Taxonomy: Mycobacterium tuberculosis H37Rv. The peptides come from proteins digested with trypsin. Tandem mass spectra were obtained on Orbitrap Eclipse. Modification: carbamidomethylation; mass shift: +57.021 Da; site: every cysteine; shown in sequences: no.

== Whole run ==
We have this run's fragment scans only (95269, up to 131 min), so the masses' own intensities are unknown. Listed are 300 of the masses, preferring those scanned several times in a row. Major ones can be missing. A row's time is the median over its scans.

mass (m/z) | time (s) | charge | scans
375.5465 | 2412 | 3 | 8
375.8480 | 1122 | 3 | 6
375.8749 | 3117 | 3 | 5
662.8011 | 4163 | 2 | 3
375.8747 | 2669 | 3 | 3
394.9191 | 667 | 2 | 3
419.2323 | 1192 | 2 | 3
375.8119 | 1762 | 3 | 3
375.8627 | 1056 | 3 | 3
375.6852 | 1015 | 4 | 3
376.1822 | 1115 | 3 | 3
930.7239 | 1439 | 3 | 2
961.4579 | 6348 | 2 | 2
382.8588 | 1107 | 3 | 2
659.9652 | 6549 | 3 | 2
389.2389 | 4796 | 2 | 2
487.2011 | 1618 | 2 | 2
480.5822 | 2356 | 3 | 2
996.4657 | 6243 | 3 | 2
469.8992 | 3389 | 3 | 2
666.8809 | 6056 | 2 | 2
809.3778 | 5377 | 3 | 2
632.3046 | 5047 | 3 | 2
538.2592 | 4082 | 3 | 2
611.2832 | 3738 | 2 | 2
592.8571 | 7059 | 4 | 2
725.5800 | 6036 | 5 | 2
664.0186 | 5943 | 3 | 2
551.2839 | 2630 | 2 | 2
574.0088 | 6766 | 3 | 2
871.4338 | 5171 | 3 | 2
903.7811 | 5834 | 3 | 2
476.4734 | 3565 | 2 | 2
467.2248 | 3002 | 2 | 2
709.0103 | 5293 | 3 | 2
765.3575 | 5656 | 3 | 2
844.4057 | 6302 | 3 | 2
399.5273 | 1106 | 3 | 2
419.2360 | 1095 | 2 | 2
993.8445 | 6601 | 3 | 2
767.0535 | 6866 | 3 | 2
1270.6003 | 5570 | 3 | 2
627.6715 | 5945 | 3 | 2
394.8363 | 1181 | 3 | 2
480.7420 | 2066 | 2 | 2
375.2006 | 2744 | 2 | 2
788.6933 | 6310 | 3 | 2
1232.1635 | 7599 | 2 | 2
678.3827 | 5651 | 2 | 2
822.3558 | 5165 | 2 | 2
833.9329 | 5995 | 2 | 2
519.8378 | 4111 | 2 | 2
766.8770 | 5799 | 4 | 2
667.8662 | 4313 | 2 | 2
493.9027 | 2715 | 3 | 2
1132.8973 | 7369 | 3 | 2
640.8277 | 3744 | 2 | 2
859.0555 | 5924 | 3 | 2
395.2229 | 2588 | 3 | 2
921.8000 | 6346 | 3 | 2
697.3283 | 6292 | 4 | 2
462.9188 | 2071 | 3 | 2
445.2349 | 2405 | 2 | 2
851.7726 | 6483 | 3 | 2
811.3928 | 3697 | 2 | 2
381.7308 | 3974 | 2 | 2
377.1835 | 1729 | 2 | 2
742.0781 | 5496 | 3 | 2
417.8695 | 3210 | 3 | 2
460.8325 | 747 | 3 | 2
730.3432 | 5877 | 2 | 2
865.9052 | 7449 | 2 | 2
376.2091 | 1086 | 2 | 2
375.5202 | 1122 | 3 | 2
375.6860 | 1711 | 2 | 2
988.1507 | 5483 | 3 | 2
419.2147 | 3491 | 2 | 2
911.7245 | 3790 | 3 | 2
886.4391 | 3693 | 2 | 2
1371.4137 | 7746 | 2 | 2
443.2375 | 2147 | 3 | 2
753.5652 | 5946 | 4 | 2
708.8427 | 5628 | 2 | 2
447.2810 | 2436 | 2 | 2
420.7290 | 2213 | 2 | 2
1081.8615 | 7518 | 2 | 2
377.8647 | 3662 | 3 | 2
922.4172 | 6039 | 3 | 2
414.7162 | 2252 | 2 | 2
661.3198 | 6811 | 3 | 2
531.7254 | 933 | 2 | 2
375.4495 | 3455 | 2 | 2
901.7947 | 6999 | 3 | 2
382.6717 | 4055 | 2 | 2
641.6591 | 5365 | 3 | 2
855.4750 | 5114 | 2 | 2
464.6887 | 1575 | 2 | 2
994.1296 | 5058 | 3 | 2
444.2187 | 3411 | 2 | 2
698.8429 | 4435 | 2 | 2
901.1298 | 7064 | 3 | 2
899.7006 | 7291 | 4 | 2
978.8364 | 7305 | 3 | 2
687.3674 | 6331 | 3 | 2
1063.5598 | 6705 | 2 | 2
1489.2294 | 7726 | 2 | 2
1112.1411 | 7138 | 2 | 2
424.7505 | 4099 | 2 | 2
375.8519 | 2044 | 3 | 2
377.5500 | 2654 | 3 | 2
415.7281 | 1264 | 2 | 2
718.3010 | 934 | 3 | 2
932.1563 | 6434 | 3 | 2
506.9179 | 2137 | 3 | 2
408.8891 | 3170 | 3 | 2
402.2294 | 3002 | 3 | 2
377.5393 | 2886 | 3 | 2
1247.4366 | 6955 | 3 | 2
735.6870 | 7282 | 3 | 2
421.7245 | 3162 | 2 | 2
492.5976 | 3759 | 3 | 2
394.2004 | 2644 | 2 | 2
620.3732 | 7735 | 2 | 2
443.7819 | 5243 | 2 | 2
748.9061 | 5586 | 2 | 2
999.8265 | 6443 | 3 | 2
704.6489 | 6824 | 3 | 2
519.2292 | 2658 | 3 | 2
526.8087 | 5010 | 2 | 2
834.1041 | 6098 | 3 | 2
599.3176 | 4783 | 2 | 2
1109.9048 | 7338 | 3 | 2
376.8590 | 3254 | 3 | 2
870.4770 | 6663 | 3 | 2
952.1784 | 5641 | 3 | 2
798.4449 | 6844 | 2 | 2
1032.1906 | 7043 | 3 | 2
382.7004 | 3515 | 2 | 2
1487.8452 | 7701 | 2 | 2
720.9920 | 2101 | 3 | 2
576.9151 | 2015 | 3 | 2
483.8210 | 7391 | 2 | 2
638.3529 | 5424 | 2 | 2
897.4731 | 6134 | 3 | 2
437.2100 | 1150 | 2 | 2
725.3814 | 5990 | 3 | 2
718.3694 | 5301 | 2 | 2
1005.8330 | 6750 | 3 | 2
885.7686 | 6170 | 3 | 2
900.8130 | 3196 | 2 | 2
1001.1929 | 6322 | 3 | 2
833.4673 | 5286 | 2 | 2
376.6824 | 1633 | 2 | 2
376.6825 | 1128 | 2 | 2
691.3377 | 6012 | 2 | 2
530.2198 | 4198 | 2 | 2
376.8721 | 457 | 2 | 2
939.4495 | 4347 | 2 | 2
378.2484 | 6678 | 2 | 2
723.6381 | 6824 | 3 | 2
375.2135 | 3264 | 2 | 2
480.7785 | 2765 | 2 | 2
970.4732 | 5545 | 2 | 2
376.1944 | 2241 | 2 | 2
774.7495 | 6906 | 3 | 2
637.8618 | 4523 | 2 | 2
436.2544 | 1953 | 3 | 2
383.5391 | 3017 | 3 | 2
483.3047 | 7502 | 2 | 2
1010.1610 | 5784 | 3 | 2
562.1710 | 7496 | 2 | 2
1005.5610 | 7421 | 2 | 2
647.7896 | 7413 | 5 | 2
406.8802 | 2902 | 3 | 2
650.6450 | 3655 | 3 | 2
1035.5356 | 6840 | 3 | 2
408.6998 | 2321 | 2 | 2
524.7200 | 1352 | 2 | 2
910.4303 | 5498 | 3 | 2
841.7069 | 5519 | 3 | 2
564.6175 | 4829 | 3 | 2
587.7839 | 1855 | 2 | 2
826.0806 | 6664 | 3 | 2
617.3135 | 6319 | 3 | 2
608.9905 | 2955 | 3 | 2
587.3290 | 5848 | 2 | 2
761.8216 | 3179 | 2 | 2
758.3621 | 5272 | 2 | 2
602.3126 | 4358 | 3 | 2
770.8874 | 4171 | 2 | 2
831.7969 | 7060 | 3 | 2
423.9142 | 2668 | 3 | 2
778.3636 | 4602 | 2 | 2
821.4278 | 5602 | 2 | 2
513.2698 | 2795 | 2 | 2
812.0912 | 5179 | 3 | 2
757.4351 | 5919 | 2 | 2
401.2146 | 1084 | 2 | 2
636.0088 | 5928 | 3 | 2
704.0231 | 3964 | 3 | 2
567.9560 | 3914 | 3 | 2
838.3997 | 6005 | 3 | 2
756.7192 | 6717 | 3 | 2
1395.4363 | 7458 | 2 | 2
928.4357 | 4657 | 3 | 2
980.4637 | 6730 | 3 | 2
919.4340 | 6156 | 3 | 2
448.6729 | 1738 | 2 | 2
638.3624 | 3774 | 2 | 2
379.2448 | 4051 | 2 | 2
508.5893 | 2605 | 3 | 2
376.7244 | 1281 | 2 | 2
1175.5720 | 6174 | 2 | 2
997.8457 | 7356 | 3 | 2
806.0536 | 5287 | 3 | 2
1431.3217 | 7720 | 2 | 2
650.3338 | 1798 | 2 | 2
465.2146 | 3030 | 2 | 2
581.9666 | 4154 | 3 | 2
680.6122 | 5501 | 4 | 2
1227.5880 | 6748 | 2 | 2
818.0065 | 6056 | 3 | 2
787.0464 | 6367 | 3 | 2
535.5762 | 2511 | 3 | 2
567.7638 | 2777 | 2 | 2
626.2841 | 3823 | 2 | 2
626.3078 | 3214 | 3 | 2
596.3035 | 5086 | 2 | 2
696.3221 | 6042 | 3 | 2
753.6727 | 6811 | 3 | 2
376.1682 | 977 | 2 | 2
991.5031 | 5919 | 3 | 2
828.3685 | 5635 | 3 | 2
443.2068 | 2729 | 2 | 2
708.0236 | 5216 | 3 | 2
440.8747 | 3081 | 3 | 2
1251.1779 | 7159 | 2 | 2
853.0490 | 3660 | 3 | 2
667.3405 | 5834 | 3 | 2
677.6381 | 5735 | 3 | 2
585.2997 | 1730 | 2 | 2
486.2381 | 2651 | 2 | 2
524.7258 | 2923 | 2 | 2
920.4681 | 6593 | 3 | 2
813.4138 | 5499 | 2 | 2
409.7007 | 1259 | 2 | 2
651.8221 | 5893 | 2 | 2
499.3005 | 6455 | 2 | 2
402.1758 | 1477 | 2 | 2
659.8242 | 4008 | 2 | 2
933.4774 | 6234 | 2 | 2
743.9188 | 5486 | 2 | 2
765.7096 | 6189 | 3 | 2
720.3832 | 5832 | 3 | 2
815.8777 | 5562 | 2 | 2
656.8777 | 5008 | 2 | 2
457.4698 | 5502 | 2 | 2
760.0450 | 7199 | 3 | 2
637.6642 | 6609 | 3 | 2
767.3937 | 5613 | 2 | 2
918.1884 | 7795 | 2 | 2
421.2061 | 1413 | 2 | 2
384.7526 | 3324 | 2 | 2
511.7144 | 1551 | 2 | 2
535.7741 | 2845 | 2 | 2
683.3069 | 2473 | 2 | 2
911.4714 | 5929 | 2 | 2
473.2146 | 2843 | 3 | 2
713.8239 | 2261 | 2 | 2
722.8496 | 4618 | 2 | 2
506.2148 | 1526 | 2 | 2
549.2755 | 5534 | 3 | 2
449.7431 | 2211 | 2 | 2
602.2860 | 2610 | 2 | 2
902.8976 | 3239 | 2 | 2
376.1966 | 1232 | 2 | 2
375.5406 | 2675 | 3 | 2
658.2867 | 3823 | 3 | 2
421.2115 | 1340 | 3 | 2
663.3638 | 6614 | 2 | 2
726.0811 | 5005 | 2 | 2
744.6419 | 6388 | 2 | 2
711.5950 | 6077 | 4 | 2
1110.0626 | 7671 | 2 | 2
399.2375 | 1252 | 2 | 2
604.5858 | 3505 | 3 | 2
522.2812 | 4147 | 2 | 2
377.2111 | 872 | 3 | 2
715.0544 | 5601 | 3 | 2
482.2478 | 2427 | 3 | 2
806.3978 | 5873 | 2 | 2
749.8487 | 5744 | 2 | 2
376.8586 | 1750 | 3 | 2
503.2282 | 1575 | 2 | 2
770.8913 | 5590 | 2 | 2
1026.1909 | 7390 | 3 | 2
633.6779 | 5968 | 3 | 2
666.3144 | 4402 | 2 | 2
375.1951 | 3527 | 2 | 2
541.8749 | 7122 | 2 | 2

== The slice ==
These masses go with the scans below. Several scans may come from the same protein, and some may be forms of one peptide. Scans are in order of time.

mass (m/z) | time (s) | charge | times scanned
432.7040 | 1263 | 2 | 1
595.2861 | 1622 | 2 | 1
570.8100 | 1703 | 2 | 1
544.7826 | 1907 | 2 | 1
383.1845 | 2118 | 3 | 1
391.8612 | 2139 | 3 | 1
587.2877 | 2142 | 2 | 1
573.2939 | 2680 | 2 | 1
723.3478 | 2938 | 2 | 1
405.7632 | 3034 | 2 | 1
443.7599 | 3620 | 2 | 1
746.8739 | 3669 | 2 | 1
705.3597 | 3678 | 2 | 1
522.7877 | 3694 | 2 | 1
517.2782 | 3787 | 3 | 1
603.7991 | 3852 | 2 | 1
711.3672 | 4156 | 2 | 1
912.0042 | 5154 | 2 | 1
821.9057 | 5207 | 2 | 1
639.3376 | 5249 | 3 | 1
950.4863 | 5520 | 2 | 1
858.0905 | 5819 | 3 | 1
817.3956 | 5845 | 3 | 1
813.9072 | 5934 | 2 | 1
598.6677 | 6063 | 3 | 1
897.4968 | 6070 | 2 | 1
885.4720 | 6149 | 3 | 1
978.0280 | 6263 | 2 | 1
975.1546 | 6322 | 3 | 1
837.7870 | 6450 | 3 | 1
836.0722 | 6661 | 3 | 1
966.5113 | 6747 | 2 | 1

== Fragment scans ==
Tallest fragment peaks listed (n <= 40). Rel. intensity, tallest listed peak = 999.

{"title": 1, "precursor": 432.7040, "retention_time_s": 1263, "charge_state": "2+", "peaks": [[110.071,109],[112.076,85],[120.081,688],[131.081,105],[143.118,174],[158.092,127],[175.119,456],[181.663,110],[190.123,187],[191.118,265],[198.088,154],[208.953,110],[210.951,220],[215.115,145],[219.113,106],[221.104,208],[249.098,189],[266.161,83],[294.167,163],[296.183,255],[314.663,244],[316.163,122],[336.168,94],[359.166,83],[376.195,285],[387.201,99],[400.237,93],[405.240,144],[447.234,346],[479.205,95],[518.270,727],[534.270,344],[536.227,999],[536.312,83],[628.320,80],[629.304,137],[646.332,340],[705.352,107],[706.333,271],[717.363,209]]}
Candidate: ASGIGSCGR
Conf.: near certain
Lower-ranked matches: none close
From: Porphobilinogen deaminase (hemC, P9WMP3)
Explained peaks: 131.081 = a2 | 158.092 = y1-17 | 175.119 = y1 | 198.088 = b3-18 | 215.115 = y2-17 | 479.205 = y4 | 536.227 = y5 | 706.333 = y7
Probable second peptide in the scan: FAQAAGGSR [z=2] - 219.113 = b2 | 376.195 = y4 | 447.234 = y5 | 518.270 = y6 | 717.363 = y8

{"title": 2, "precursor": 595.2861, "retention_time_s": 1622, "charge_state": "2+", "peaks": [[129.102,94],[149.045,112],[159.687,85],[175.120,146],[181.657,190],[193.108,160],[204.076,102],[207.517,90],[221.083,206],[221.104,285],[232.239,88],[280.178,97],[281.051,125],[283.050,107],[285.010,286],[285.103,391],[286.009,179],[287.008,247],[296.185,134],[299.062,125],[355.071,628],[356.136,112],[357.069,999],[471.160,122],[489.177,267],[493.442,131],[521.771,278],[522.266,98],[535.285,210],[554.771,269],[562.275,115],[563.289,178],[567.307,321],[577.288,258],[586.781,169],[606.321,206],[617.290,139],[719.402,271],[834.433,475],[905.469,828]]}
Candidate: M(ox)HADLAATTSR
Conf.: near certain
Lower-ranked matches: none close
From: Anthranilate synthase component 1 (trpE, P9WFX3)
Explained peaks: 175.120 = y1 | 221.104 = b2-64 | 285.103 = b2 | 356.136 = b3 | 471.160 = b4 | 521.771 = y10^2+ | 535.285 = y5 | 563.289 = precursor-64^2+ | 586.781 = precursor-17^2+ | 606.321 = y6 | 719.402 = y7 | 834.433 = y8 | 905.469 = y9

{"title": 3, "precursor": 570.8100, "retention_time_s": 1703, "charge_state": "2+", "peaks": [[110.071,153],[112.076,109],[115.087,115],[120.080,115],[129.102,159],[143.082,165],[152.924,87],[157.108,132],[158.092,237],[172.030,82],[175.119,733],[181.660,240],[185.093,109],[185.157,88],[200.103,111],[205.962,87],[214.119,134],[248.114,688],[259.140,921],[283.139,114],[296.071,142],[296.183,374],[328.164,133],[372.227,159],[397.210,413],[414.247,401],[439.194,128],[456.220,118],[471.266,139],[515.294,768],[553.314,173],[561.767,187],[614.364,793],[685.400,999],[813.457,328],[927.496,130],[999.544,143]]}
Candidate: AAANQAVTPAAR
Conf.: near certain
Lower-ranked matches: none close
From: PPE family protein PPE18 (PPE18, L7N675) (or a close relative)
Explained peaks: 115.087 = a2 | 143.082 = b2 | 157.108 = y1-18 | 158.092 = y1-17 | 175.119 = y1 | 200.103 = internal QA | 214.119 = b3 | 328.164 = b4 | 414.247 = y4 | 439.194 = b5-17 | 456.220 = b5 | 515.294 = y5 | 614.364 = y6 | 685.400 = y7 | 813.457 = y8 | 927.496 = y9

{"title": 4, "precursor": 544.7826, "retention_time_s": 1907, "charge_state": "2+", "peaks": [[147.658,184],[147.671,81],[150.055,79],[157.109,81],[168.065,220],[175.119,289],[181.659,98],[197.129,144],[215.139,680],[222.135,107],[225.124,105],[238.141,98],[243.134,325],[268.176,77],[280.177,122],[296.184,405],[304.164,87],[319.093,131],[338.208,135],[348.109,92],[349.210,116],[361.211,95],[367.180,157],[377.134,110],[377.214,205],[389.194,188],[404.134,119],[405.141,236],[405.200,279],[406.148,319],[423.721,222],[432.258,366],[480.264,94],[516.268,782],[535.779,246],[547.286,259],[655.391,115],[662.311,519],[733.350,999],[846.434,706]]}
Candidate: ELLADDKER
Conf.: near certain
Lower-ranked matches: none close
From: Anthranilate synthase component 1 (trpE, P9WFX3)
Explained peaks: 157.109 = y1-18 | 175.119 = y1 | 215.139 = a2 | 225.124 = b2-18 | 243.134 = b2 | 304.164 = y2 | 338.208 = b3-18 | 367.180 = y6^2+ | 423.721 = y7^2+ | 432.258 = y3 | 480.264 = y8^2+ | 535.779 = precursor-18^2+ | 547.286 = y4 | 662.311 = y5 | 733.350 = y6 | 846.434 = y7

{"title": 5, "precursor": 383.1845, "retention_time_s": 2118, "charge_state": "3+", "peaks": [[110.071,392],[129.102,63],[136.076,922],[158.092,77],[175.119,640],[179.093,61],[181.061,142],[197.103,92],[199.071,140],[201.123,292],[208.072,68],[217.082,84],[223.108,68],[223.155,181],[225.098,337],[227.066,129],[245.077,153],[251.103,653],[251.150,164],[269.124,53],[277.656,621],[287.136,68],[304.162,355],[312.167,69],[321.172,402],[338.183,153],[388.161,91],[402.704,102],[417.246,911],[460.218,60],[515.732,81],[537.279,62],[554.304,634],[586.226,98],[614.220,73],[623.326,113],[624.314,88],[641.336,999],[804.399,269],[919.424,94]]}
Candidate: VEDYSHIER
Conf.: near certain
Lower-ranked matches: none close
From: Anthranilate synthase component 1 (trpE, P9WFX3)
Explained peaks: 110.071 = imm. H | 136.076 = imm. Y | 158.092 = y1-17 | 175.119 = y1 | 197.103 = internal SH-28 | 201.123 = a2 | 217.082 = internal ED-28 | 223.108 = internal YS-28 | 223.155 = internal HI-28 | 225.098 = internal SH | 227.066 = internal ED-18 | 245.077 = internal ED | 251.103 = internal YS | 251.150 = internal HI | 277.656 = y4^2+ | 287.136 = y2-17 | 304.162 = y2 | 312.167 = y5-18^2+ | 321.172 = y5^2+ | 338.183 = internal SHI | 388.161 = internal YSH | 402.704 = y6^2+ | 417.246 = y3 | 460.218 = y7^2+ | 515.732 = y8-18^2+ | 537.279 = y4-17 | 554.304 = y4 | 623.326 = y5-18 | 624.314 = y5-17 | 641.336 = y5 | 804.399 = y6 | 919.424 = y7

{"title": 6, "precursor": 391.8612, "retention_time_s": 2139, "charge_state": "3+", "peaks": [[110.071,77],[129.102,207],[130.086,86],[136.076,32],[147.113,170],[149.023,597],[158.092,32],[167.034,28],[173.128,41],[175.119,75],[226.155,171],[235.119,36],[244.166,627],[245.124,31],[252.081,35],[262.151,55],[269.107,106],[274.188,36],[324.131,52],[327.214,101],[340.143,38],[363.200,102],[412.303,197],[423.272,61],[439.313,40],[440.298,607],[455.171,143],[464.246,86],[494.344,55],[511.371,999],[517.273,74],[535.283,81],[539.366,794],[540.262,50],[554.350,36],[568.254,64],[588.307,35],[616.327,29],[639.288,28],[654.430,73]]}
Compared with scan 2, the neutral mass is about 16.00 Da lighter. Recurring here: scan 2's y1 and y5. Shifted by that mass: that scan's b2 to 269.107, b3 to 340.143, b4 to 455.171.
Candidate: MHADLAATTSR
Conf.: near certain
Lower-ranked matches: none close
From: Anthranilate synthase component 1 (trpE, P9WFX3)
Explained peaks: 110.071 = imm. H | 158.092 = y1-17 | 175.119 = y1 | 245.124 = y2-17 | 262.151 = y2 | 269.107 = b2 | 340.143 = b3 | 363.200 = y3 | 455.171 = b4 | 464.246 = y4 | 517.273 = y5-18 | 535.283 = y5 | 540.262 = a5 | 568.254 = b5 | 588.307 = y6-18 | 639.288 = b6

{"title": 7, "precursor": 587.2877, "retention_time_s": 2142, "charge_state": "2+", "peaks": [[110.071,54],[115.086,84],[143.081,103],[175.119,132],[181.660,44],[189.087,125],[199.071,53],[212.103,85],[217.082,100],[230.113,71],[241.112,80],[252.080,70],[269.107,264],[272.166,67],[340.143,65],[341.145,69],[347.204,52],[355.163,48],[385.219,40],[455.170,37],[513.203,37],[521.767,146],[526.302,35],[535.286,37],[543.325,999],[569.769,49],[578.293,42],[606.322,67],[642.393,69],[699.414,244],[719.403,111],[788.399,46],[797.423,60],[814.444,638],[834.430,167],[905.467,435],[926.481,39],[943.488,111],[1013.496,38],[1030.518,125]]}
The same neutral mass as scan 6, in a different charge state and at about the same time. Recurring here: scan 6's b2, b3, b4, y1 and y5.
Candidate: MHADLAATTSR
Conf.: near certain
Lower-ranked matches: none close
From: Anthranilate synthase component 1 (trpE, P9WFX3)
Explained peaks: 110.071 = imm. H | 175.119 = y1 | 241.112 = a2 | 269.107 = b2 | 340.143 = b3 | 455.170 = b4 | 521.767 = y10^2+ | 535.286 = y5 | 606.322 = y6 | 719.403 = y7 | 834.430 = y8 | 905.467 = y9
Probable second peptide in the scan: AASENGVPVTAR [z=2] - 143.081 = b2 | 230.113 = b3 | 347.204 = y3 | 543.325 = y5 | 642.393 = y6 | 699.414 = y7

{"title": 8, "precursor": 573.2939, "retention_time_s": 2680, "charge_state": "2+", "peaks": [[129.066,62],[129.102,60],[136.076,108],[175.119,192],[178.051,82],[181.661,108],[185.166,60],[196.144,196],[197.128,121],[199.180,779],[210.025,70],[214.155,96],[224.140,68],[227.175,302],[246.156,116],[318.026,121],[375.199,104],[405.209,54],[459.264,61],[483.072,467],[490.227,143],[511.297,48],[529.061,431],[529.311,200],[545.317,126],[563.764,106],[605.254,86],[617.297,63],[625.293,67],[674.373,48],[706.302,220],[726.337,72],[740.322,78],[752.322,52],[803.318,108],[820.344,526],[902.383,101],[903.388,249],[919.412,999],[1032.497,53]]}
Candidate: LIVNTDDEAR
Conf.: near certain
Lower-ranked matches: none close
From: D-inositol 3-phosphate glycosyltransferase (mshA, P9WMY7)
Explained peaks: 175.119 = y1 | 199.180 = a2 | 227.175 = b2 | 246.156 = y2 | 375.199 = y3 | 490.227 = y4 | 605.254 = y5 | 706.302 = y6 | 803.318 = y7-17 | 820.344 = y7 | 902.383 = y8-17 | 919.412 = y8 | 1032.497 = y9

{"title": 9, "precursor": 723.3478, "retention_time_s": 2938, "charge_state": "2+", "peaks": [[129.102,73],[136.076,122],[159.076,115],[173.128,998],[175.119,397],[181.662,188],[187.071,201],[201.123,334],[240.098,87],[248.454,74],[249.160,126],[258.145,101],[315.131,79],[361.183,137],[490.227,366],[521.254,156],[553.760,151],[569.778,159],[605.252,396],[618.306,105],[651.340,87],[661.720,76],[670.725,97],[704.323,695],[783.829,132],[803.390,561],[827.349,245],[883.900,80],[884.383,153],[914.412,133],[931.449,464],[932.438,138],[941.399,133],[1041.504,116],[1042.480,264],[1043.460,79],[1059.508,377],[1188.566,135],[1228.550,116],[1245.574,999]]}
Candidate: TVGEQQVVDEADR
Conf.: near certain
Lower-ranked matches: none close
From: D-inositol 3-phosphate glycosyltransferase (mshA, P9WMY7)
Explained peaks: 159.076 = internal GE-28 | 173.128 = a2 | 175.119 = y1 | 187.071 = internal GE | 201.123 = b2 | 258.145 = b3 | 315.131 = internal GEQ | 361.183 = y3 | 490.227 = y4 | 521.254 = y9-18^2+ | 605.252 = y5 | 704.323 = y6 | 803.390 = y7 | 931.449 = y8 | 1041.504 = y9-18 | 1042.480 = y9-17 | 1059.508 = y9 | 1228.550 = y11-17 | 1245.574 = y11

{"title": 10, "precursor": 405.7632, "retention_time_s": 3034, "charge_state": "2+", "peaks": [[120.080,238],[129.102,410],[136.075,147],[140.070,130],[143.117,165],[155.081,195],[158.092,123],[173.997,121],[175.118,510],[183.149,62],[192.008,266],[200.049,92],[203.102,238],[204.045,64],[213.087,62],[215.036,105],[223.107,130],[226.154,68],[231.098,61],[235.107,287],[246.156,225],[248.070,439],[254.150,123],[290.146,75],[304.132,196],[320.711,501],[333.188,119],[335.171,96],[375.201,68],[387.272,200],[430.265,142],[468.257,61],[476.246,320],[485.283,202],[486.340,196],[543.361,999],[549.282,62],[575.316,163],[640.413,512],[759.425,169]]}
Candidate: VAPGVLVR
Conf.: near certain
Lower-ranked matches: none close
From: D-inositol 3-phosphate glycosyltransferase (mshA, P9WMY7)
Explained peaks: 143.117 = a2 | 158.092 = y1-17 | 175.118 = y1 | 254.150 = internal PGV | 320.711 = y6^2+ | 387.272 = y3 | 486.340 = y4 | 543.361 = y5 | 640.413 = y6
Probable second peptide in the scan: KTTVPLVTEAR [z=3] - 246.156 = y2 | 375.201 = y3 | 430.265 = b4 | 476.246 = y4 | 575.316 = y5

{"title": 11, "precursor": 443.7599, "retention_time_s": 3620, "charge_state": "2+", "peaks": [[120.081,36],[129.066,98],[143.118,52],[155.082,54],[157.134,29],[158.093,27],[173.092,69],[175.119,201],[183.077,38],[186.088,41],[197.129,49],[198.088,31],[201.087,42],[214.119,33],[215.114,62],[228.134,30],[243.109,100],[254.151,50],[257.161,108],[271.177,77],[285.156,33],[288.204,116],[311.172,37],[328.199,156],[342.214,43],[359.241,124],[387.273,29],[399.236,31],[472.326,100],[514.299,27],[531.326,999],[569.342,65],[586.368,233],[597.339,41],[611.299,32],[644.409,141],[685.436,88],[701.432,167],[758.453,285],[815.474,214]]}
Candidate: AGGGLSGVLR
Conf.: near certain
Lower-ranked matches: none close
From: PPE family protein PPE18 (PPE18, L7N675)
Explained peaks: 129.066 = b2 | 158.093 = a3 | 175.119 = y1 | 186.088 = b3 | 215.114 = a4 | 228.134 = internal GGL | 243.109 = b4 | 257.161 = y5-18^2+ | 271.177 = y2-17 | 285.156 = internal GGGL | 288.204 = y2 | 342.214 = y7-18^2+ | 387.273 = y3 | 399.236 = y9-18^2+ | 514.299 = y5-17 | 531.326 = y5 | 644.409 = y6 | 701.432 = y7 | 758.453 = y8 | 815.474 = y9
Probable second peptide in the scan: EAVNLALR [z=2] - 201.087 = b2 | 359.241 = y3 | 472.326 = y4 | 586.368 = y5 | 685.436 = y6

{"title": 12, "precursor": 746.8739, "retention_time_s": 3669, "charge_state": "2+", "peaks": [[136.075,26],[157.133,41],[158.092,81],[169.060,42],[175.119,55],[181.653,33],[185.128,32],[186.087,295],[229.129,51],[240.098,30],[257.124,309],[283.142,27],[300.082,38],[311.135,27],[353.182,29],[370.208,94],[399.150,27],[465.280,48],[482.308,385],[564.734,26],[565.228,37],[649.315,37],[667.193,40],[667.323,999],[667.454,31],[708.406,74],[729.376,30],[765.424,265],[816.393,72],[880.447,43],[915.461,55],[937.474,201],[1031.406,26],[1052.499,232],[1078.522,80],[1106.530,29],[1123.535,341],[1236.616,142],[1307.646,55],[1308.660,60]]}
Candidate: NAALADGDGPEPPLR
Conf.: near certain
Lower-ranked matches: none close
From: D-inositol 3-phosphate glycosyltransferase (mshA, P9WMY7)
Explained peaks: 157.133 = internal AL-28 | 158.092 = a2 | 169.060 = b2-17 | 175.119 = y1 | 185.128 = internal AL | 186.087 = b2 | 229.129 = a3 | 240.098 = b3-17 | 257.124 = b3 | 353.182 = b4-17 | 370.208 = b4 | 399.150 = internal DGPE | 465.280 = y4-17 | 482.308 = y4 | 708.406 = y6 | 765.424 = y7 | 880.447 = y8 | 937.474 = y9 | 1052.499 = y10 | 1123.535 = y11 | 1236.616 = y12 | 1307.646 = y13 | 1308.660 = y13 isotope

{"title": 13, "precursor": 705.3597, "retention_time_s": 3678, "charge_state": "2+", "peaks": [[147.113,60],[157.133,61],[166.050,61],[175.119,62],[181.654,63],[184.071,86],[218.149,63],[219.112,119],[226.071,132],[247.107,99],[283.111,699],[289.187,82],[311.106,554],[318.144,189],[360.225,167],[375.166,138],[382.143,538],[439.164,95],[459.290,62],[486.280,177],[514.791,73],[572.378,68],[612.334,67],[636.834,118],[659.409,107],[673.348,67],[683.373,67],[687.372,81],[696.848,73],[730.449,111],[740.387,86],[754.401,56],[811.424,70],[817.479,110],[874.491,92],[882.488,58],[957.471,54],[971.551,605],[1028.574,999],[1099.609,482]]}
Candidate: M(ox)YAGPGSASLVAAAK
Conf.: near certain
Lower-ranked matches: none close
From: a variant or close relative of PPE family protein PPE18 (PPE18, L7N675)
Explained peaks: 147.113 = y1 | 218.149 = y2 | 247.107 = b2-64 | 283.111 = a2 | 289.187 = y3 | 311.106 = b2 | 318.144 = b3-64 | 360.225 = y4 | 375.166 = b4-64 | 382.143 = b3 | 439.164 = b4 | 459.290 = y5 | 486.280 = y11^2+ | 514.791 = y12^2+ | 572.378 = y6 | 659.409 = y7 | 696.848 = precursor-17^2+ | 730.449 = y8 | 817.479 = y9 | 971.551 = y11 | 1028.574 = y12 | 1099.609 = y13

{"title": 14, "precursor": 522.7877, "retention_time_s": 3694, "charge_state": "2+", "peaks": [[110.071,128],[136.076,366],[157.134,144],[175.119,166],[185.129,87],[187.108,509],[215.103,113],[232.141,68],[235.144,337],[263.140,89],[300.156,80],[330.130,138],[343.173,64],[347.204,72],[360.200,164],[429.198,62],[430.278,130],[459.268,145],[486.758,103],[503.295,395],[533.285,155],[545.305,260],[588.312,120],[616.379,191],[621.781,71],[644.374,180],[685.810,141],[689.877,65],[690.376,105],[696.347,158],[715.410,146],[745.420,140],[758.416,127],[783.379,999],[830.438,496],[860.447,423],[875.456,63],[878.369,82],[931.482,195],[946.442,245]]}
Candidate: LADELGISAR
Conf.: near certain
Lower-ranked matches: none close
From: D-inositol 3-phosphate glycosyltransferase (mshA, P9WMY7)
Explained peaks: 157.134 = a2 | 175.119 = y1 | 185.129 = b2 | 300.156 = b3 | 429.198 = b4 | 503.295 = y5 | 616.379 = y6 | 745.420 = y7 | 860.447 = y8 | 931.482 = y9
Probable second peptide in the scan: DVDAVDAALR [z=2] - 215.103 = b2 | 330.130 = b3 | 430.278 = y4 | 545.305 = y5 | 644.374 = y6 | 715.410 = y7 | 830.438 = y8

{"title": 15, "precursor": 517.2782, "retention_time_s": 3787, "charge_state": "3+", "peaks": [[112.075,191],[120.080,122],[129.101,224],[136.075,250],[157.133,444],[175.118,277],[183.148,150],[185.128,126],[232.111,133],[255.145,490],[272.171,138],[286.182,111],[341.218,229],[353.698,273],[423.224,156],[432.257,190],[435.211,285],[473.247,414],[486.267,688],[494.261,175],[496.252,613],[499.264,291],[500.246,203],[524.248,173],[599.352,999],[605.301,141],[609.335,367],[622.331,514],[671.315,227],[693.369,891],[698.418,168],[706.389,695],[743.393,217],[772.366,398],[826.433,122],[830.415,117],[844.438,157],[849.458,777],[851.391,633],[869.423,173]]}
Candidate: KVLADSETPLSAYR
Conf.: very likely
Lower-ranked matches: none close
From: Anthranilate synthase component 1 (trpE, P9WFX3)
Explained peaks: 136.075 = imm. Y | 175.118 = y1 | 353.698 = y6^2+ | 496.252 = y4 | 609.335 = y5 | 706.389 = y6 | 743.393 = b7 | 826.433 = b8-18 | 844.438 = b8
Probable second peptide in the scan: LRTDLVGGDQAFEK [z=3] - 423.224 = y3 | 486.267 = b4 | 494.261 = y4 | 599.352 = b5 | 698.418 = b6 | 851.391 = y8

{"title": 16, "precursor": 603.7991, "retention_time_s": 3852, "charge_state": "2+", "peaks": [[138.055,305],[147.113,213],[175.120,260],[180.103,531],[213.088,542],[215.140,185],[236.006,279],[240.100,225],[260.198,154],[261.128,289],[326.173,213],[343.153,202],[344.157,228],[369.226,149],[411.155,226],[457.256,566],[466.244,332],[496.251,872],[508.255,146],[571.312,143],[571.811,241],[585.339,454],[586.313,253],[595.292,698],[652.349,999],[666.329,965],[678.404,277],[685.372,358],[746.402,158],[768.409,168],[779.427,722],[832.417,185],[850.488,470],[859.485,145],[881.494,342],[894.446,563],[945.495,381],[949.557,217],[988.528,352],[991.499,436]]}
Candidate: AM(ox)ELIEEVEK
Conf.: very likely
Lower-ranked matches: none close
From: Anthranilate synthase component 1 (trpE, P9WFX3)
Explained peaks: 147.113 = y1 | 595.292 = precursor-17^2+ | 746.402 = y6 | 859.485 = y7 | 988.528 = y8

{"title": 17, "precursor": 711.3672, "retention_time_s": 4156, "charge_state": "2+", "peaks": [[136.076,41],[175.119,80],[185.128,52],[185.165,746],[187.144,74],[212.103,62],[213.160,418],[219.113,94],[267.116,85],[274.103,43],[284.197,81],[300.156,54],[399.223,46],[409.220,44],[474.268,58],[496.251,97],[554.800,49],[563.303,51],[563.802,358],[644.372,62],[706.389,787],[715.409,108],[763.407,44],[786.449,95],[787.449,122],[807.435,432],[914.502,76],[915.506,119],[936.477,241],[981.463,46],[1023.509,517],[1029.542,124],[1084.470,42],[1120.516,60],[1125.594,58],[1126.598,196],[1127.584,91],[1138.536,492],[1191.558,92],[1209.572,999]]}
Compared with scan 15, the neutral mass is about 128.09 Da lighter. Shared peaks include scan 15's y1, y4 and y6.
Candidate: VLADSETPLSAYR
Conf.: near certain
Lower-ranked matches: none close
From: Anthranilate synthase component 1 (trpE, P9WFX3)
Explained peaks: 136.076 = imm. Y | 175.119 = y1 | 185.128 = internal LA | 185.165 = a2 | 213.160 = b2 | 274.103 = internal ADS | 284.197 = b3 | 300.156 = internal LAD | 399.223 = b4 | 409.220 = y3 | 496.251 = y4 | 706.389 = y6 | 807.435 = y7 | 936.477 = y8 | 1023.509 = y9 | 1120.516 = y10-18 | 1138.536 = y10 | 1191.558 = y11-18 | 1209.572 = y11
Probable second peptide in the scan: YMPNGAAAAVGLER [z=2] - 474.268 = y4 | 644.372 = y6 | 715.409 = y7 | 786.449 = y8 | 914.502 = y10 | 1125.594 = y12

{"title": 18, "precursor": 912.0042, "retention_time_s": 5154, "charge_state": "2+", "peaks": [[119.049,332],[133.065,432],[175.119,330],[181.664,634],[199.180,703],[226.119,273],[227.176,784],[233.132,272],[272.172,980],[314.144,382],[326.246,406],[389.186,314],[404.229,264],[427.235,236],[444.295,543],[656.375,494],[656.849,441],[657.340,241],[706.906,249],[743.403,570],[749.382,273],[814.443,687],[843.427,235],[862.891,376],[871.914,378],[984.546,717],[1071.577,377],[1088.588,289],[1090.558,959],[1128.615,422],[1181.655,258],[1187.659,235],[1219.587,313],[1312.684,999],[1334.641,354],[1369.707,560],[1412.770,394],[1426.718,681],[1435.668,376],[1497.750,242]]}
Candidate: IIVAGGPSGSGLASPDGLVR
Conf.: near certain
Lower-ranked matches: none close
From: D-inositol 3-phosphate glycosyltransferase (mshA, P9WMY7)
Explained peaks: 175.119 = y1 | 199.180 = a2 | 227.176 = b2 | 326.246 = b3 | 444.295 = y4 | 656.375 = y6 | 656.849 = y14^2+ | 743.403 = y7 | 749.382 = y17^2+ | 814.443 = y8 | 984.546 = y10 | 1071.577 = y11 | 1128.615 = y12 | 1312.684 = y14 | 1369.707 = y15 | 1426.718 = y16 | 1497.750 = y17

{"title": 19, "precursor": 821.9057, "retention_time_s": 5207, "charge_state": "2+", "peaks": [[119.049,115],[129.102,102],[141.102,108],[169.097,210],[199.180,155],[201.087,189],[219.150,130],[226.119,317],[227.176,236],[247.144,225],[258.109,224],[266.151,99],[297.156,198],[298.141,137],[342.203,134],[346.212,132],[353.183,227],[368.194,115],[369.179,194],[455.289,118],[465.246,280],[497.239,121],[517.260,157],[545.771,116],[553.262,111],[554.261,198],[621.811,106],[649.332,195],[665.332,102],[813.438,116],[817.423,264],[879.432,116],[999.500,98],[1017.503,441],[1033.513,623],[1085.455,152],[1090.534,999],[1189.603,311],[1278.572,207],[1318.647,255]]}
Candidate: VFVVLYDM(ox)TPADEK
Conf.: toss-up
Lower-ranked matches: none close
From: Conserved protein (Rv3304, O53356), if the peptide is right
Explained peaks: 129.102 = y1-18 | 219.150 = a2 | 247.144 = b2 | 346.212 = b3 | 1085.455 = y9
Probable second peptide in the scan: ILVEVGPGGSLTGSAMR [z=2] - 227.176 = b2 | 455.289 = b4 | 879.432 = y9 | 1033.513 = y11 | 1090.534 = y12 | 1189.603 = y13 | 1318.647 = y14

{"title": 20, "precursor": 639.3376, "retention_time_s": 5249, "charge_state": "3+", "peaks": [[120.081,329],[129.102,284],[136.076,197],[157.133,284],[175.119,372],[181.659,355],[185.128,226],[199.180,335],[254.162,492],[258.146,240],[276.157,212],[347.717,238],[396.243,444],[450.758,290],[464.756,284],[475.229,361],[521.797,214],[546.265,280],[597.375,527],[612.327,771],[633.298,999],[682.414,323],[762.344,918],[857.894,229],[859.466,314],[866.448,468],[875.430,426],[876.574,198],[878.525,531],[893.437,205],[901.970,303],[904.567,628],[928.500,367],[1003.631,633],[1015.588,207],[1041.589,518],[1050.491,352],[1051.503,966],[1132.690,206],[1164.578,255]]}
Candidate: LAANRPGTFLLESAENGR
Conf.: near certain
Lower-ranked matches: none close
From: Anthranilate synthase component 1 (trpE, P9WFX3)
Explained peaks: 120.081 = imm. F | 157.133 = a2 | 175.119 = y1 | 185.128 = b2 | 254.162 = internal RP | 464.756 = b9^2+ | 475.229 = y4 | 546.265 = y5 | 633.298 = y6 | 762.344 = y7 | 866.448 = y16^2+ | 875.430 = y8 | 893.437 = y17-17^2+ | 901.970 = y17^2+ | 928.500 = b9 | 1041.589 = b10
Probable second peptide in the scan: VRDLLPPIVEK [z=2] - 276.157 = y2 | 597.375 = b5 | 682.414 = y6 | 904.567 = b8 | 1003.631 = b9

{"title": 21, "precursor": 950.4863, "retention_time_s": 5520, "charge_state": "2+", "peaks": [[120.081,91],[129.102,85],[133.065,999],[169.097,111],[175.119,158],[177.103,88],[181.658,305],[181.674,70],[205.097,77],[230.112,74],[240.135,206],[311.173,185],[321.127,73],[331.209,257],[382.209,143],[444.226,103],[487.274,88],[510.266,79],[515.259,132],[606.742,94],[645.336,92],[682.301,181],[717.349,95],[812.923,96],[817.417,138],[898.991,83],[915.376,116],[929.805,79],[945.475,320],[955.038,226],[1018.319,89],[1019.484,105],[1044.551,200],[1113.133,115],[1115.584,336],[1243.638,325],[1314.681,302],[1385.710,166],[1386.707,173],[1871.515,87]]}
Candidate: GFAPAAAAQAVQTAAQN(deam)GVR
Conf.: near certain
Lower-ranked matches: none close
From: PPE family protein PPE18 (PPE18, L7N675)
Explained peaks: 120.081 = imm. F | 169.097 = internal AP | 175.119 = y1 | 177.103 = a2 | 205.097 = b2 | 230.112 = internal QT | 240.135 = internal APA | 311.173 = internal APAA | 331.209 = y3 | 382.209 = internal PAAAA | 444.226 = b5 | 510.266 = internal PAAAAQ | 515.259 = b6 | 645.336 = y6 | 812.923 = y17^2+ | 817.417 = y8 | 945.475 = y9 | 1044.551 = y10 | 1115.584 = y11 | 1243.638 = y12 | 1314.681 = y13 | 1385.710 = y14 | 1386.707 = y14 isotope

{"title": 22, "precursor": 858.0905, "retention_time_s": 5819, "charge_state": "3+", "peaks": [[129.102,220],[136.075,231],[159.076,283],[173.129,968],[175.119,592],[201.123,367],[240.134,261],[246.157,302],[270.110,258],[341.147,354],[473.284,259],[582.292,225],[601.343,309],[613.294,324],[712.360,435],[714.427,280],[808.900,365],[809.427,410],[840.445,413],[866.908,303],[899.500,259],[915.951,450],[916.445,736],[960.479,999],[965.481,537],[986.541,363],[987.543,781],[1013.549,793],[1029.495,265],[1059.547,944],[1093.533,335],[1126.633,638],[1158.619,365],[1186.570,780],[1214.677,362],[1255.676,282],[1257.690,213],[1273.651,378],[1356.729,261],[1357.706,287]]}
Candidate: TVGEQQVVDEADRLIVNTDDEAR
Conf.: very likely
Lower-ranked matches: none close
From: D-inositol 3-phosphate glycosyltransferase (mshA, P9WMY7)
Explained peaks: 173.129 = a2 | 175.119 = y1 | 201.123 = b2 | 240.134 = b3-18 | 246.157 = y2 | 808.900 = y14^2+ | 915.951 = y16^2+ | 916.445 = y16^2+ isotope | 965.481 = y17^2+ | 1093.533 = y19^2+ | 1186.570 = y21^2+

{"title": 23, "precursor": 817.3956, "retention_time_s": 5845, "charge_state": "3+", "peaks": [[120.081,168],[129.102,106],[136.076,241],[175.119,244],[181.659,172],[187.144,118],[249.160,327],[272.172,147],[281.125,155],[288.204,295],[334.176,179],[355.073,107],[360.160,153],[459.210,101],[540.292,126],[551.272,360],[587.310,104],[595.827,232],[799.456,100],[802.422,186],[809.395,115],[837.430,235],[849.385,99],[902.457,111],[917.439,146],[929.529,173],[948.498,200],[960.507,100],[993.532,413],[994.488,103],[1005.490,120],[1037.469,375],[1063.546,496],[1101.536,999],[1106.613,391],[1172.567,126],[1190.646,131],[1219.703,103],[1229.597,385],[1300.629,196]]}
Candidate: YLGVM(ox)ADAAEIAGAPSDYVHDLR
Conf.: near certain
Lower-ranked matches: none close
From: Conserved protein (Rv3304, O53356)
Explained peaks: 136.076 = imm. Y | 175.119 = y1 | 249.160 = a2 | 288.204 = y2 | 334.176 = b3 | 540.292 = y4 | 551.272 = y9^2+ | 802.422 = y6 | 917.439 = y7 | 1037.469 = b10 | 1101.536 = y9 | 1172.567 = y10 | 1229.597 = y11 | 1300.629 = y12

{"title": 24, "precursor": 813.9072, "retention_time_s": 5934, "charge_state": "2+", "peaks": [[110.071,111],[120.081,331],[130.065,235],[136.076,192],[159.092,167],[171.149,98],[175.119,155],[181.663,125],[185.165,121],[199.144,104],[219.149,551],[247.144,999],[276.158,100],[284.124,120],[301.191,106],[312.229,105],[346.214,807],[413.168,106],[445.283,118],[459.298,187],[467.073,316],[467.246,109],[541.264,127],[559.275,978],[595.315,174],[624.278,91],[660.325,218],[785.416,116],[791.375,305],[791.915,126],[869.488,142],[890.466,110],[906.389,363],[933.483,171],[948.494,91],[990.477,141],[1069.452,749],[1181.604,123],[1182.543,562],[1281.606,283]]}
Candidate: VFVVLYDMTPADEK
Conf.: near certain
Lower-ranked matches: none close
From: Conserved protein (Rv3304, O53356)
Explained peaks: 120.081 = imm. F | 136.076 = imm. Y | 171.149 = internal VV-28 | 199.144 = internal VV | 219.149 = a2 | 247.144 = b2 | 276.158 = y2 | 284.124 = internal PAD | 312.229 = internal VVL | 346.214 = b3 | 413.168 = internal PADE | 445.283 = b4 | 459.298 = internal FVVL | 541.264 = y5-18 | 559.275 = y5 | 660.325 = y6 | 791.375 = y7 | 906.389 = y8 | 1069.452 = y9 | 1182.543 = y10 | 1281.606 = y11

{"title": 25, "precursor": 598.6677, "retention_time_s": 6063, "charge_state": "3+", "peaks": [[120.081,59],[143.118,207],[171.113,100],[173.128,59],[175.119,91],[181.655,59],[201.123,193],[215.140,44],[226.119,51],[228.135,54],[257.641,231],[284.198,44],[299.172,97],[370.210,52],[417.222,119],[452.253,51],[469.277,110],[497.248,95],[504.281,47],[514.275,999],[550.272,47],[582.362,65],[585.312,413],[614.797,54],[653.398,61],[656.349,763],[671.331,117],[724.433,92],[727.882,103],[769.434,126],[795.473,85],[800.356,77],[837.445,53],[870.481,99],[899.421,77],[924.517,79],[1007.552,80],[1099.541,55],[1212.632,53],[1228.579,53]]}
Candidate: AVLNAIAAAETLAAPGANR
Conf.: near certain
Lower-ranked matches: none close
From: Anthranilate synthase component 1 (trpE, P9WFX3)
Explained peaks: 143.118 = a2 | 171.113 = b2 | 175.119 = y1 | 215.140 = internal TL | 226.119 = internal APG | 228.135 = internal LN | 257.641 = y5^2+ | 284.198 = b3 | 299.172 = internal LNA | 370.210 = internal NAIA | 417.222 = y4 | 452.253 = b5-17 | 469.277 = b5 | 497.248 = y5-17 | 514.275 = y5 | 582.362 = b6 | 585.312 = y6 | 653.398 = b7 | 656.349 = y7 | 724.433 = b8 | 769.434 = y8 | 795.473 = b9 | 870.481 = y9 | 924.517 = b10 | 1007.552 = b11-18 | 1212.632 = y13
Probable second peptide in the scan: AATVLLESLVEHTEER [z=3] - 800.356 = y6 | 899.421 = y7 | 1099.541 = y9 | 1228.579 = y10

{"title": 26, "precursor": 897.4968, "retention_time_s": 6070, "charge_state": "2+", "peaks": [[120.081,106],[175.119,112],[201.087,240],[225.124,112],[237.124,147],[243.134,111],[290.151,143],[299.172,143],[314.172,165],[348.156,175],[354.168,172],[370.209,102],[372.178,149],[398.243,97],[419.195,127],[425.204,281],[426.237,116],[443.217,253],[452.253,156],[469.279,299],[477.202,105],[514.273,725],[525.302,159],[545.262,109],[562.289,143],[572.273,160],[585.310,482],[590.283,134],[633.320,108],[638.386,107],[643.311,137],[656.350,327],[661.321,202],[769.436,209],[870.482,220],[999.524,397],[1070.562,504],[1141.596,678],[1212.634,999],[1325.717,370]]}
The same neutral mass as scan 25, at another charge and at about the same time. The peaks in common include that scan's b5, y1, y5, y6, y7, y8, y9 and y13.
Candidate: AVLNAIAAAETLAAPGANR
Conf.: near certain
Lower-ranked matches: none close
From: Anthranilate synthase component 1 (trpE, P9WFX3)
Explained peaks: 175.119 = y1 | 201.087 = internal AE | 299.172 = internal LNA | 370.209 = internal NAIA | 398.243 = b4 | 452.253 = b5-17 | 469.279 = b5 | 514.273 = y5 | 562.289 = y12-18^2+ | 585.310 = y6 | 656.350 = y7 | 769.436 = y8 | 870.482 = y9 | 999.524 = y10 | 1070.562 = y11 | 1141.596 = y12 | 1212.634 = y13 | 1325.717 = y14

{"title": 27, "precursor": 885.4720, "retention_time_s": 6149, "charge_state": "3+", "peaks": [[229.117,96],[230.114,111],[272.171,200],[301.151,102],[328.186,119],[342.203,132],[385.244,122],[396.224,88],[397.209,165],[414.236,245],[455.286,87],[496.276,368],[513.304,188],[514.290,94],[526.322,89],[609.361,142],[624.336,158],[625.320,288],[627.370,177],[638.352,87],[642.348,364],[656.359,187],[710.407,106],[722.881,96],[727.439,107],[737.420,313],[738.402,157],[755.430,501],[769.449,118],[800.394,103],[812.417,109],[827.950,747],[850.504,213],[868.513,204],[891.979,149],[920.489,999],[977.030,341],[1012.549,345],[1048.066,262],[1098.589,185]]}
Candidate: LDVMTAALGQPLPSTVATFSRPEPR
Conf.: very likely
Lower-ranked matches: none close
From: Anthranilate synthase component 1 (trpE, P9WFX3)
Explained peaks: 229.117 = b2 | 272.171 = y2 | 328.186 = b3 | 396.224 = internal LGQP | 496.276 = internal PLPST | 722.881 = y13^2+ | 827.950 = y15^2+ | 891.979 = y16^2+ | 920.489 = y17^2+ | 977.030 = y18^2+ | 1012.549 = y19^2+ | 1048.066 = y20^2+ | 1098.589 = y21^2+

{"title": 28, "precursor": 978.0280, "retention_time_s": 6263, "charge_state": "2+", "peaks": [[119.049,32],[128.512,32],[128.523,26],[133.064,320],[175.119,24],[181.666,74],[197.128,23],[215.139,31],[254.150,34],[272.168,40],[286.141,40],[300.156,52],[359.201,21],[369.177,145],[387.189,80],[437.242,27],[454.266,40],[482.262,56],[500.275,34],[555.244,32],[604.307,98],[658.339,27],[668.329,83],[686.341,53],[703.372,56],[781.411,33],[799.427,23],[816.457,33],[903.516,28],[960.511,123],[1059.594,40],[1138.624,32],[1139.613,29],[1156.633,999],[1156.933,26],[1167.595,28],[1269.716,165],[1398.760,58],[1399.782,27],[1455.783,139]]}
Candidate: DGLTLGELPVGSLVGTSSPR
Conf.: near certain
Lower-ranked matches: none close
From: Porphobilinogen deaminase (hemC, P9WMP3)
Explained peaks: 175.119 = y1 | 197.128 = internal PV | 215.139 = internal LT | 254.150 = internal PVG | 272.168 = y2 | 286.141 = b3 | 300.156 = internal LGE | 359.201 = y3 | 369.177 = b4-18 | 387.189 = b4 | 454.266 = internal PVGSL | 482.262 = b5-18 | 500.275 = b5 | 604.307 = y6 | 658.339 = a7 | 668.329 = b7-18 | 686.341 = b7 | 703.372 = y7 | 781.411 = b8-18 | 799.427 = b8 | 816.457 = y8 | 960.511 = y10 | 1059.594 = y11 | 1138.624 = y12-18 | 1139.613 = b12 | 1156.633 = y12 | 1269.716 = y13 | 1398.760 = y14 | 1455.783 = y15

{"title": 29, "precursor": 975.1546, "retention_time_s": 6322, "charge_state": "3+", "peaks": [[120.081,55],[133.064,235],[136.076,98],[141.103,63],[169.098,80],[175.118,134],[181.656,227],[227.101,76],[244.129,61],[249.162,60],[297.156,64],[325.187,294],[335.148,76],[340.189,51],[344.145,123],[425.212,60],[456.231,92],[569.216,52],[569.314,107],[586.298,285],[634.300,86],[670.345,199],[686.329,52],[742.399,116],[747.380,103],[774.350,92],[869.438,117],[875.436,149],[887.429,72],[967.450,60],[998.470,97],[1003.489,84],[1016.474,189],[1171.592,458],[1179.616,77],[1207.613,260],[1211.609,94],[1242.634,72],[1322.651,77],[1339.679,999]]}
Candidate: LDDVTETLEPVQMLPAPAQGALAVECR
Conf.: near certain
Lower-ranked matches: none close
From: Porphobilinogen deaminase (hemC, P9WMP3)
Explained peaks: 141.103 = internal PA-28 | 169.098 = internal PA | 175.118 = y1 | 227.101 = internal EP | 297.156 = internal PAQ | 325.187 = internal PVQ | 335.148 = y2 | 340.189 = internal LEP | 344.145 = b3 | 425.212 = internal PAQGA | 569.314 = internal PVQML | 586.298 = y11^2+ | 634.300 = y5 | 670.345 = y13^2+ | 747.380 = y6 | 774.350 = b7 | 869.438 = b8-18 | 875.436 = y8 | 887.429 = b8 | 998.470 = b9-18 | 1003.489 = y9 | 1016.474 = b9 | 1171.592 = y11 | 1242.634 = y12 | 1322.651 = b12-18 | 1339.679 = y13

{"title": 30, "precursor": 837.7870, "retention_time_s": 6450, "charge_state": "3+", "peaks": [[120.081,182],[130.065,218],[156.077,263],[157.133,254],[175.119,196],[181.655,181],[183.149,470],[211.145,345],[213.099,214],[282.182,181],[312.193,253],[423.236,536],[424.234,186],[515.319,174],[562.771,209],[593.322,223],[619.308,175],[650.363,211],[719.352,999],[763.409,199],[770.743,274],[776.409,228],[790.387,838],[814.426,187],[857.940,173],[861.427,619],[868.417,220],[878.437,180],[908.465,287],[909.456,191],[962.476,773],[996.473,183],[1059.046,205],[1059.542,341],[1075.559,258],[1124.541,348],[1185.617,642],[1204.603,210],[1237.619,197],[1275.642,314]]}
Candidate: ALPLTSLTSAAQTAPGHMLGGLPLGH
Conf.: very likely
Lower-ranked matches: none close
From: a variant or close relative of PPE family protein PPE18 (PPE18, L7N675)
Explained peaks: 156.077 = y1 | 157.133 = a2 | 213.099 = y2 | 282.182 = b3 | 312.193 = internal PLT | 423.236 = y4 | 650.363 = y7 | 776.409 = y24^3+ | 814.426 = y17^2+ | 857.940 = y18^2+ | 908.465 = y19^2+ | 1059.046 = y22^2+ | 1059.542 = y22^2+ isotope | 1185.617 = y12

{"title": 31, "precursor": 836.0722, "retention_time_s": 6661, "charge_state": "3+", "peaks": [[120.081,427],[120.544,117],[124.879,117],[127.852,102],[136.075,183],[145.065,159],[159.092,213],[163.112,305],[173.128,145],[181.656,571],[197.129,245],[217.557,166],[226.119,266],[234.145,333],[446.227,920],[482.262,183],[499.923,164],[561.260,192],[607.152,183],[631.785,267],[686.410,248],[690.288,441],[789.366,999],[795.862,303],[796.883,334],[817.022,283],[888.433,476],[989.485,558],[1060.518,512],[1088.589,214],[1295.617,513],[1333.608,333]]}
Candidate: LTFGGEDIGWEGALATVVEDPDSK
Conf.: very likely
Lower-ranked matches: none close
From: Conserved protein (Rv3304, O53356)
Explained peaks: 120.081 = imm. F | 159.092 = imm. W | 197.129 = b2-18 | 234.145 = y2 | 446.227 = y4 | 561.260 = y5 | 690.288 = y6 | 789.366 = y7 | 888.433 = y8 | 989.485 = y9 | 1060.518 = y10 | 1333.608 = b13

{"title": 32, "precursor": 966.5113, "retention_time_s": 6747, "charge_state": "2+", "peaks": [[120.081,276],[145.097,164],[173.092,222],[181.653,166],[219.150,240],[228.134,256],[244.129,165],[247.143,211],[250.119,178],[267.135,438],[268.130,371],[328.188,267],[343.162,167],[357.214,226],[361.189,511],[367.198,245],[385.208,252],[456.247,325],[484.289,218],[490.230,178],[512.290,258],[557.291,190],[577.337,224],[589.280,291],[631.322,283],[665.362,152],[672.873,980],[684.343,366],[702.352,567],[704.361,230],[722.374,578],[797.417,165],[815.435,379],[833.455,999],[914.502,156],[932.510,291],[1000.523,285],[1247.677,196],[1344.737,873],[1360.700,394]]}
Candidate: LDVMTAALGQPLPSTVATF
Conf.: very likely
Lower-ranked matches: none close
From: Anthranilate synthase component 1 (trpE, P9WFX3)
Explained peaks: 120.081 = imm. F | 244.129 = internal TAA | 267.135 = y2 | 328.188 = b3 | 357.214 = internal TAAL | 385.208 = internal PSTV | 456.247 = internal PSTVA | 557.291 = internal PSTVAT | 684.343 = b7-18 | 702.352 = b7 | 704.361 = y7-18 | 722.374 = y7 | 815.435 = b8 | 914.502 = y9-18 | 932.510 = y9 | 1000.523 = b10

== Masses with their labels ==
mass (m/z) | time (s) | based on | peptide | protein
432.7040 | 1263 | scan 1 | ASGIGSCGR | hemC
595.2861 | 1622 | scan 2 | M(ox)HADLAATTSR | trpE
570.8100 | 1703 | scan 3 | AAANQAVTPAAR | PPE18 (or a close relative)
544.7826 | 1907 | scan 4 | ELLADDKER | trpE
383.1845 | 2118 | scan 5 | VEDYSHIER | trpE
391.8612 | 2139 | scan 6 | MHADLAATTSR | trpE
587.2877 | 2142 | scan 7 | MHADLAATTSR | trpE
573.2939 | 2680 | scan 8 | LIVNTDDEAR | mshA
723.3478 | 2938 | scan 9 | TVGEQQVVDEADR | mshA
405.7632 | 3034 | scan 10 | VAPGVLVR | mshA
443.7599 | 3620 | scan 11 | AGGGLSGVLR | PPE18
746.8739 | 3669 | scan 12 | NAALADGDGPEPPLR | mshA
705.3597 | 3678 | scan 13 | M(ox)YAGPGSASLVAAAK | a variant or close relative of PPE18
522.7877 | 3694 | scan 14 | LADELGISAR | mshA
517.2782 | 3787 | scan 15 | KVLADSETPLSAYR | trpE
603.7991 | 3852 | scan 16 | AM(ox)ELIEEVEK | trpE
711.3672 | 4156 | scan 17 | VLADSETPLSAYR | trpE
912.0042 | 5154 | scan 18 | IIVAGGPSGSGLASPDGLVR | mshA
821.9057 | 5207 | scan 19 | VFVVLYDM(ox)TPADEK (uncertain) | Conserved protein (O53356), if the peptide is right
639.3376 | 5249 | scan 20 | LAANRPGTFLLESAENGR | trpE
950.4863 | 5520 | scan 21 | GFAPAAAAQAVQTAAQN(deam)GVR | PPE18
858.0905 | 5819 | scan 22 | TVGEQQVVDEADRLIVNTDDEAR | mshA
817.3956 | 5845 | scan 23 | YLGVM(ox)ADAAEIAGAPSDYVHDLR | Conserved protein (O53356)
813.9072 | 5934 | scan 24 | VFVVLYDMTPADEK | Conserved protein (O53356)
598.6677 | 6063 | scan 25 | AVLNAIAAAETLAAPGANR | trpE
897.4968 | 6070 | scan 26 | AVLNAIAAAETLAAPGANR | trpE
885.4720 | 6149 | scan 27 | LDVMTAALGQPLPSTVATFSRPEPR | trpE
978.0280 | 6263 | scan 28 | DGLTLGELPVGSLVGTSSPR | hemC
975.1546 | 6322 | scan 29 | LDDVTETLEPVQMLPAPAQGALAVECR | hemC
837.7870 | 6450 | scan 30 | ALPLTSLTSAAQTAPGHMLGGLPLGH | a variant or close relative of PPE18
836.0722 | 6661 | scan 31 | LTFGGEDIGWEGALATVVEDPDSK | Conserved protein (O53356)
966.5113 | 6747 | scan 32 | LDVMTAALGQPLPSTVATF | trpE

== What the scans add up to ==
- Scans 1, 28 and 29: 3 peptides of Porphobilinogen deaminase (hemC, P9WMP3). These scans cover residues 104-123, 172-198 and 275-283 of its 309 residues.
- Scans 2, 4, 5, 6, 7, 15, 16, 17, 20, 25, 26, 27 and 32: 10 peptides of Anthranilate synthase component 1 (trpE, P9WFX3). These scans cover residues 1-11, 29-42, 44-61, 202-226, 341-349, 374-382, 424-433 and 495-513 of its 516 residues.
- Scans 3, 11, 13, 21 and 30: 5 peptides of PPE family protein PPE18 (PPE18, L7N675) or of its close relatives.
- Scans 8, 9, 10, 12, 14, 18 and 22: 7 peptides of D-inositol 3-phosphate glycosyltransferase (mshA, P9WMY7). These scans cover residues 103-110, 185-222 and 295-324 of its 480 residues.
- Scans 23, 24 and 31: 3 peptides of Conserved protein (Rv3304, O53356). These scans cover residues 36-73 and 124-146 of its 159 residues. Scan 19 may belong here too.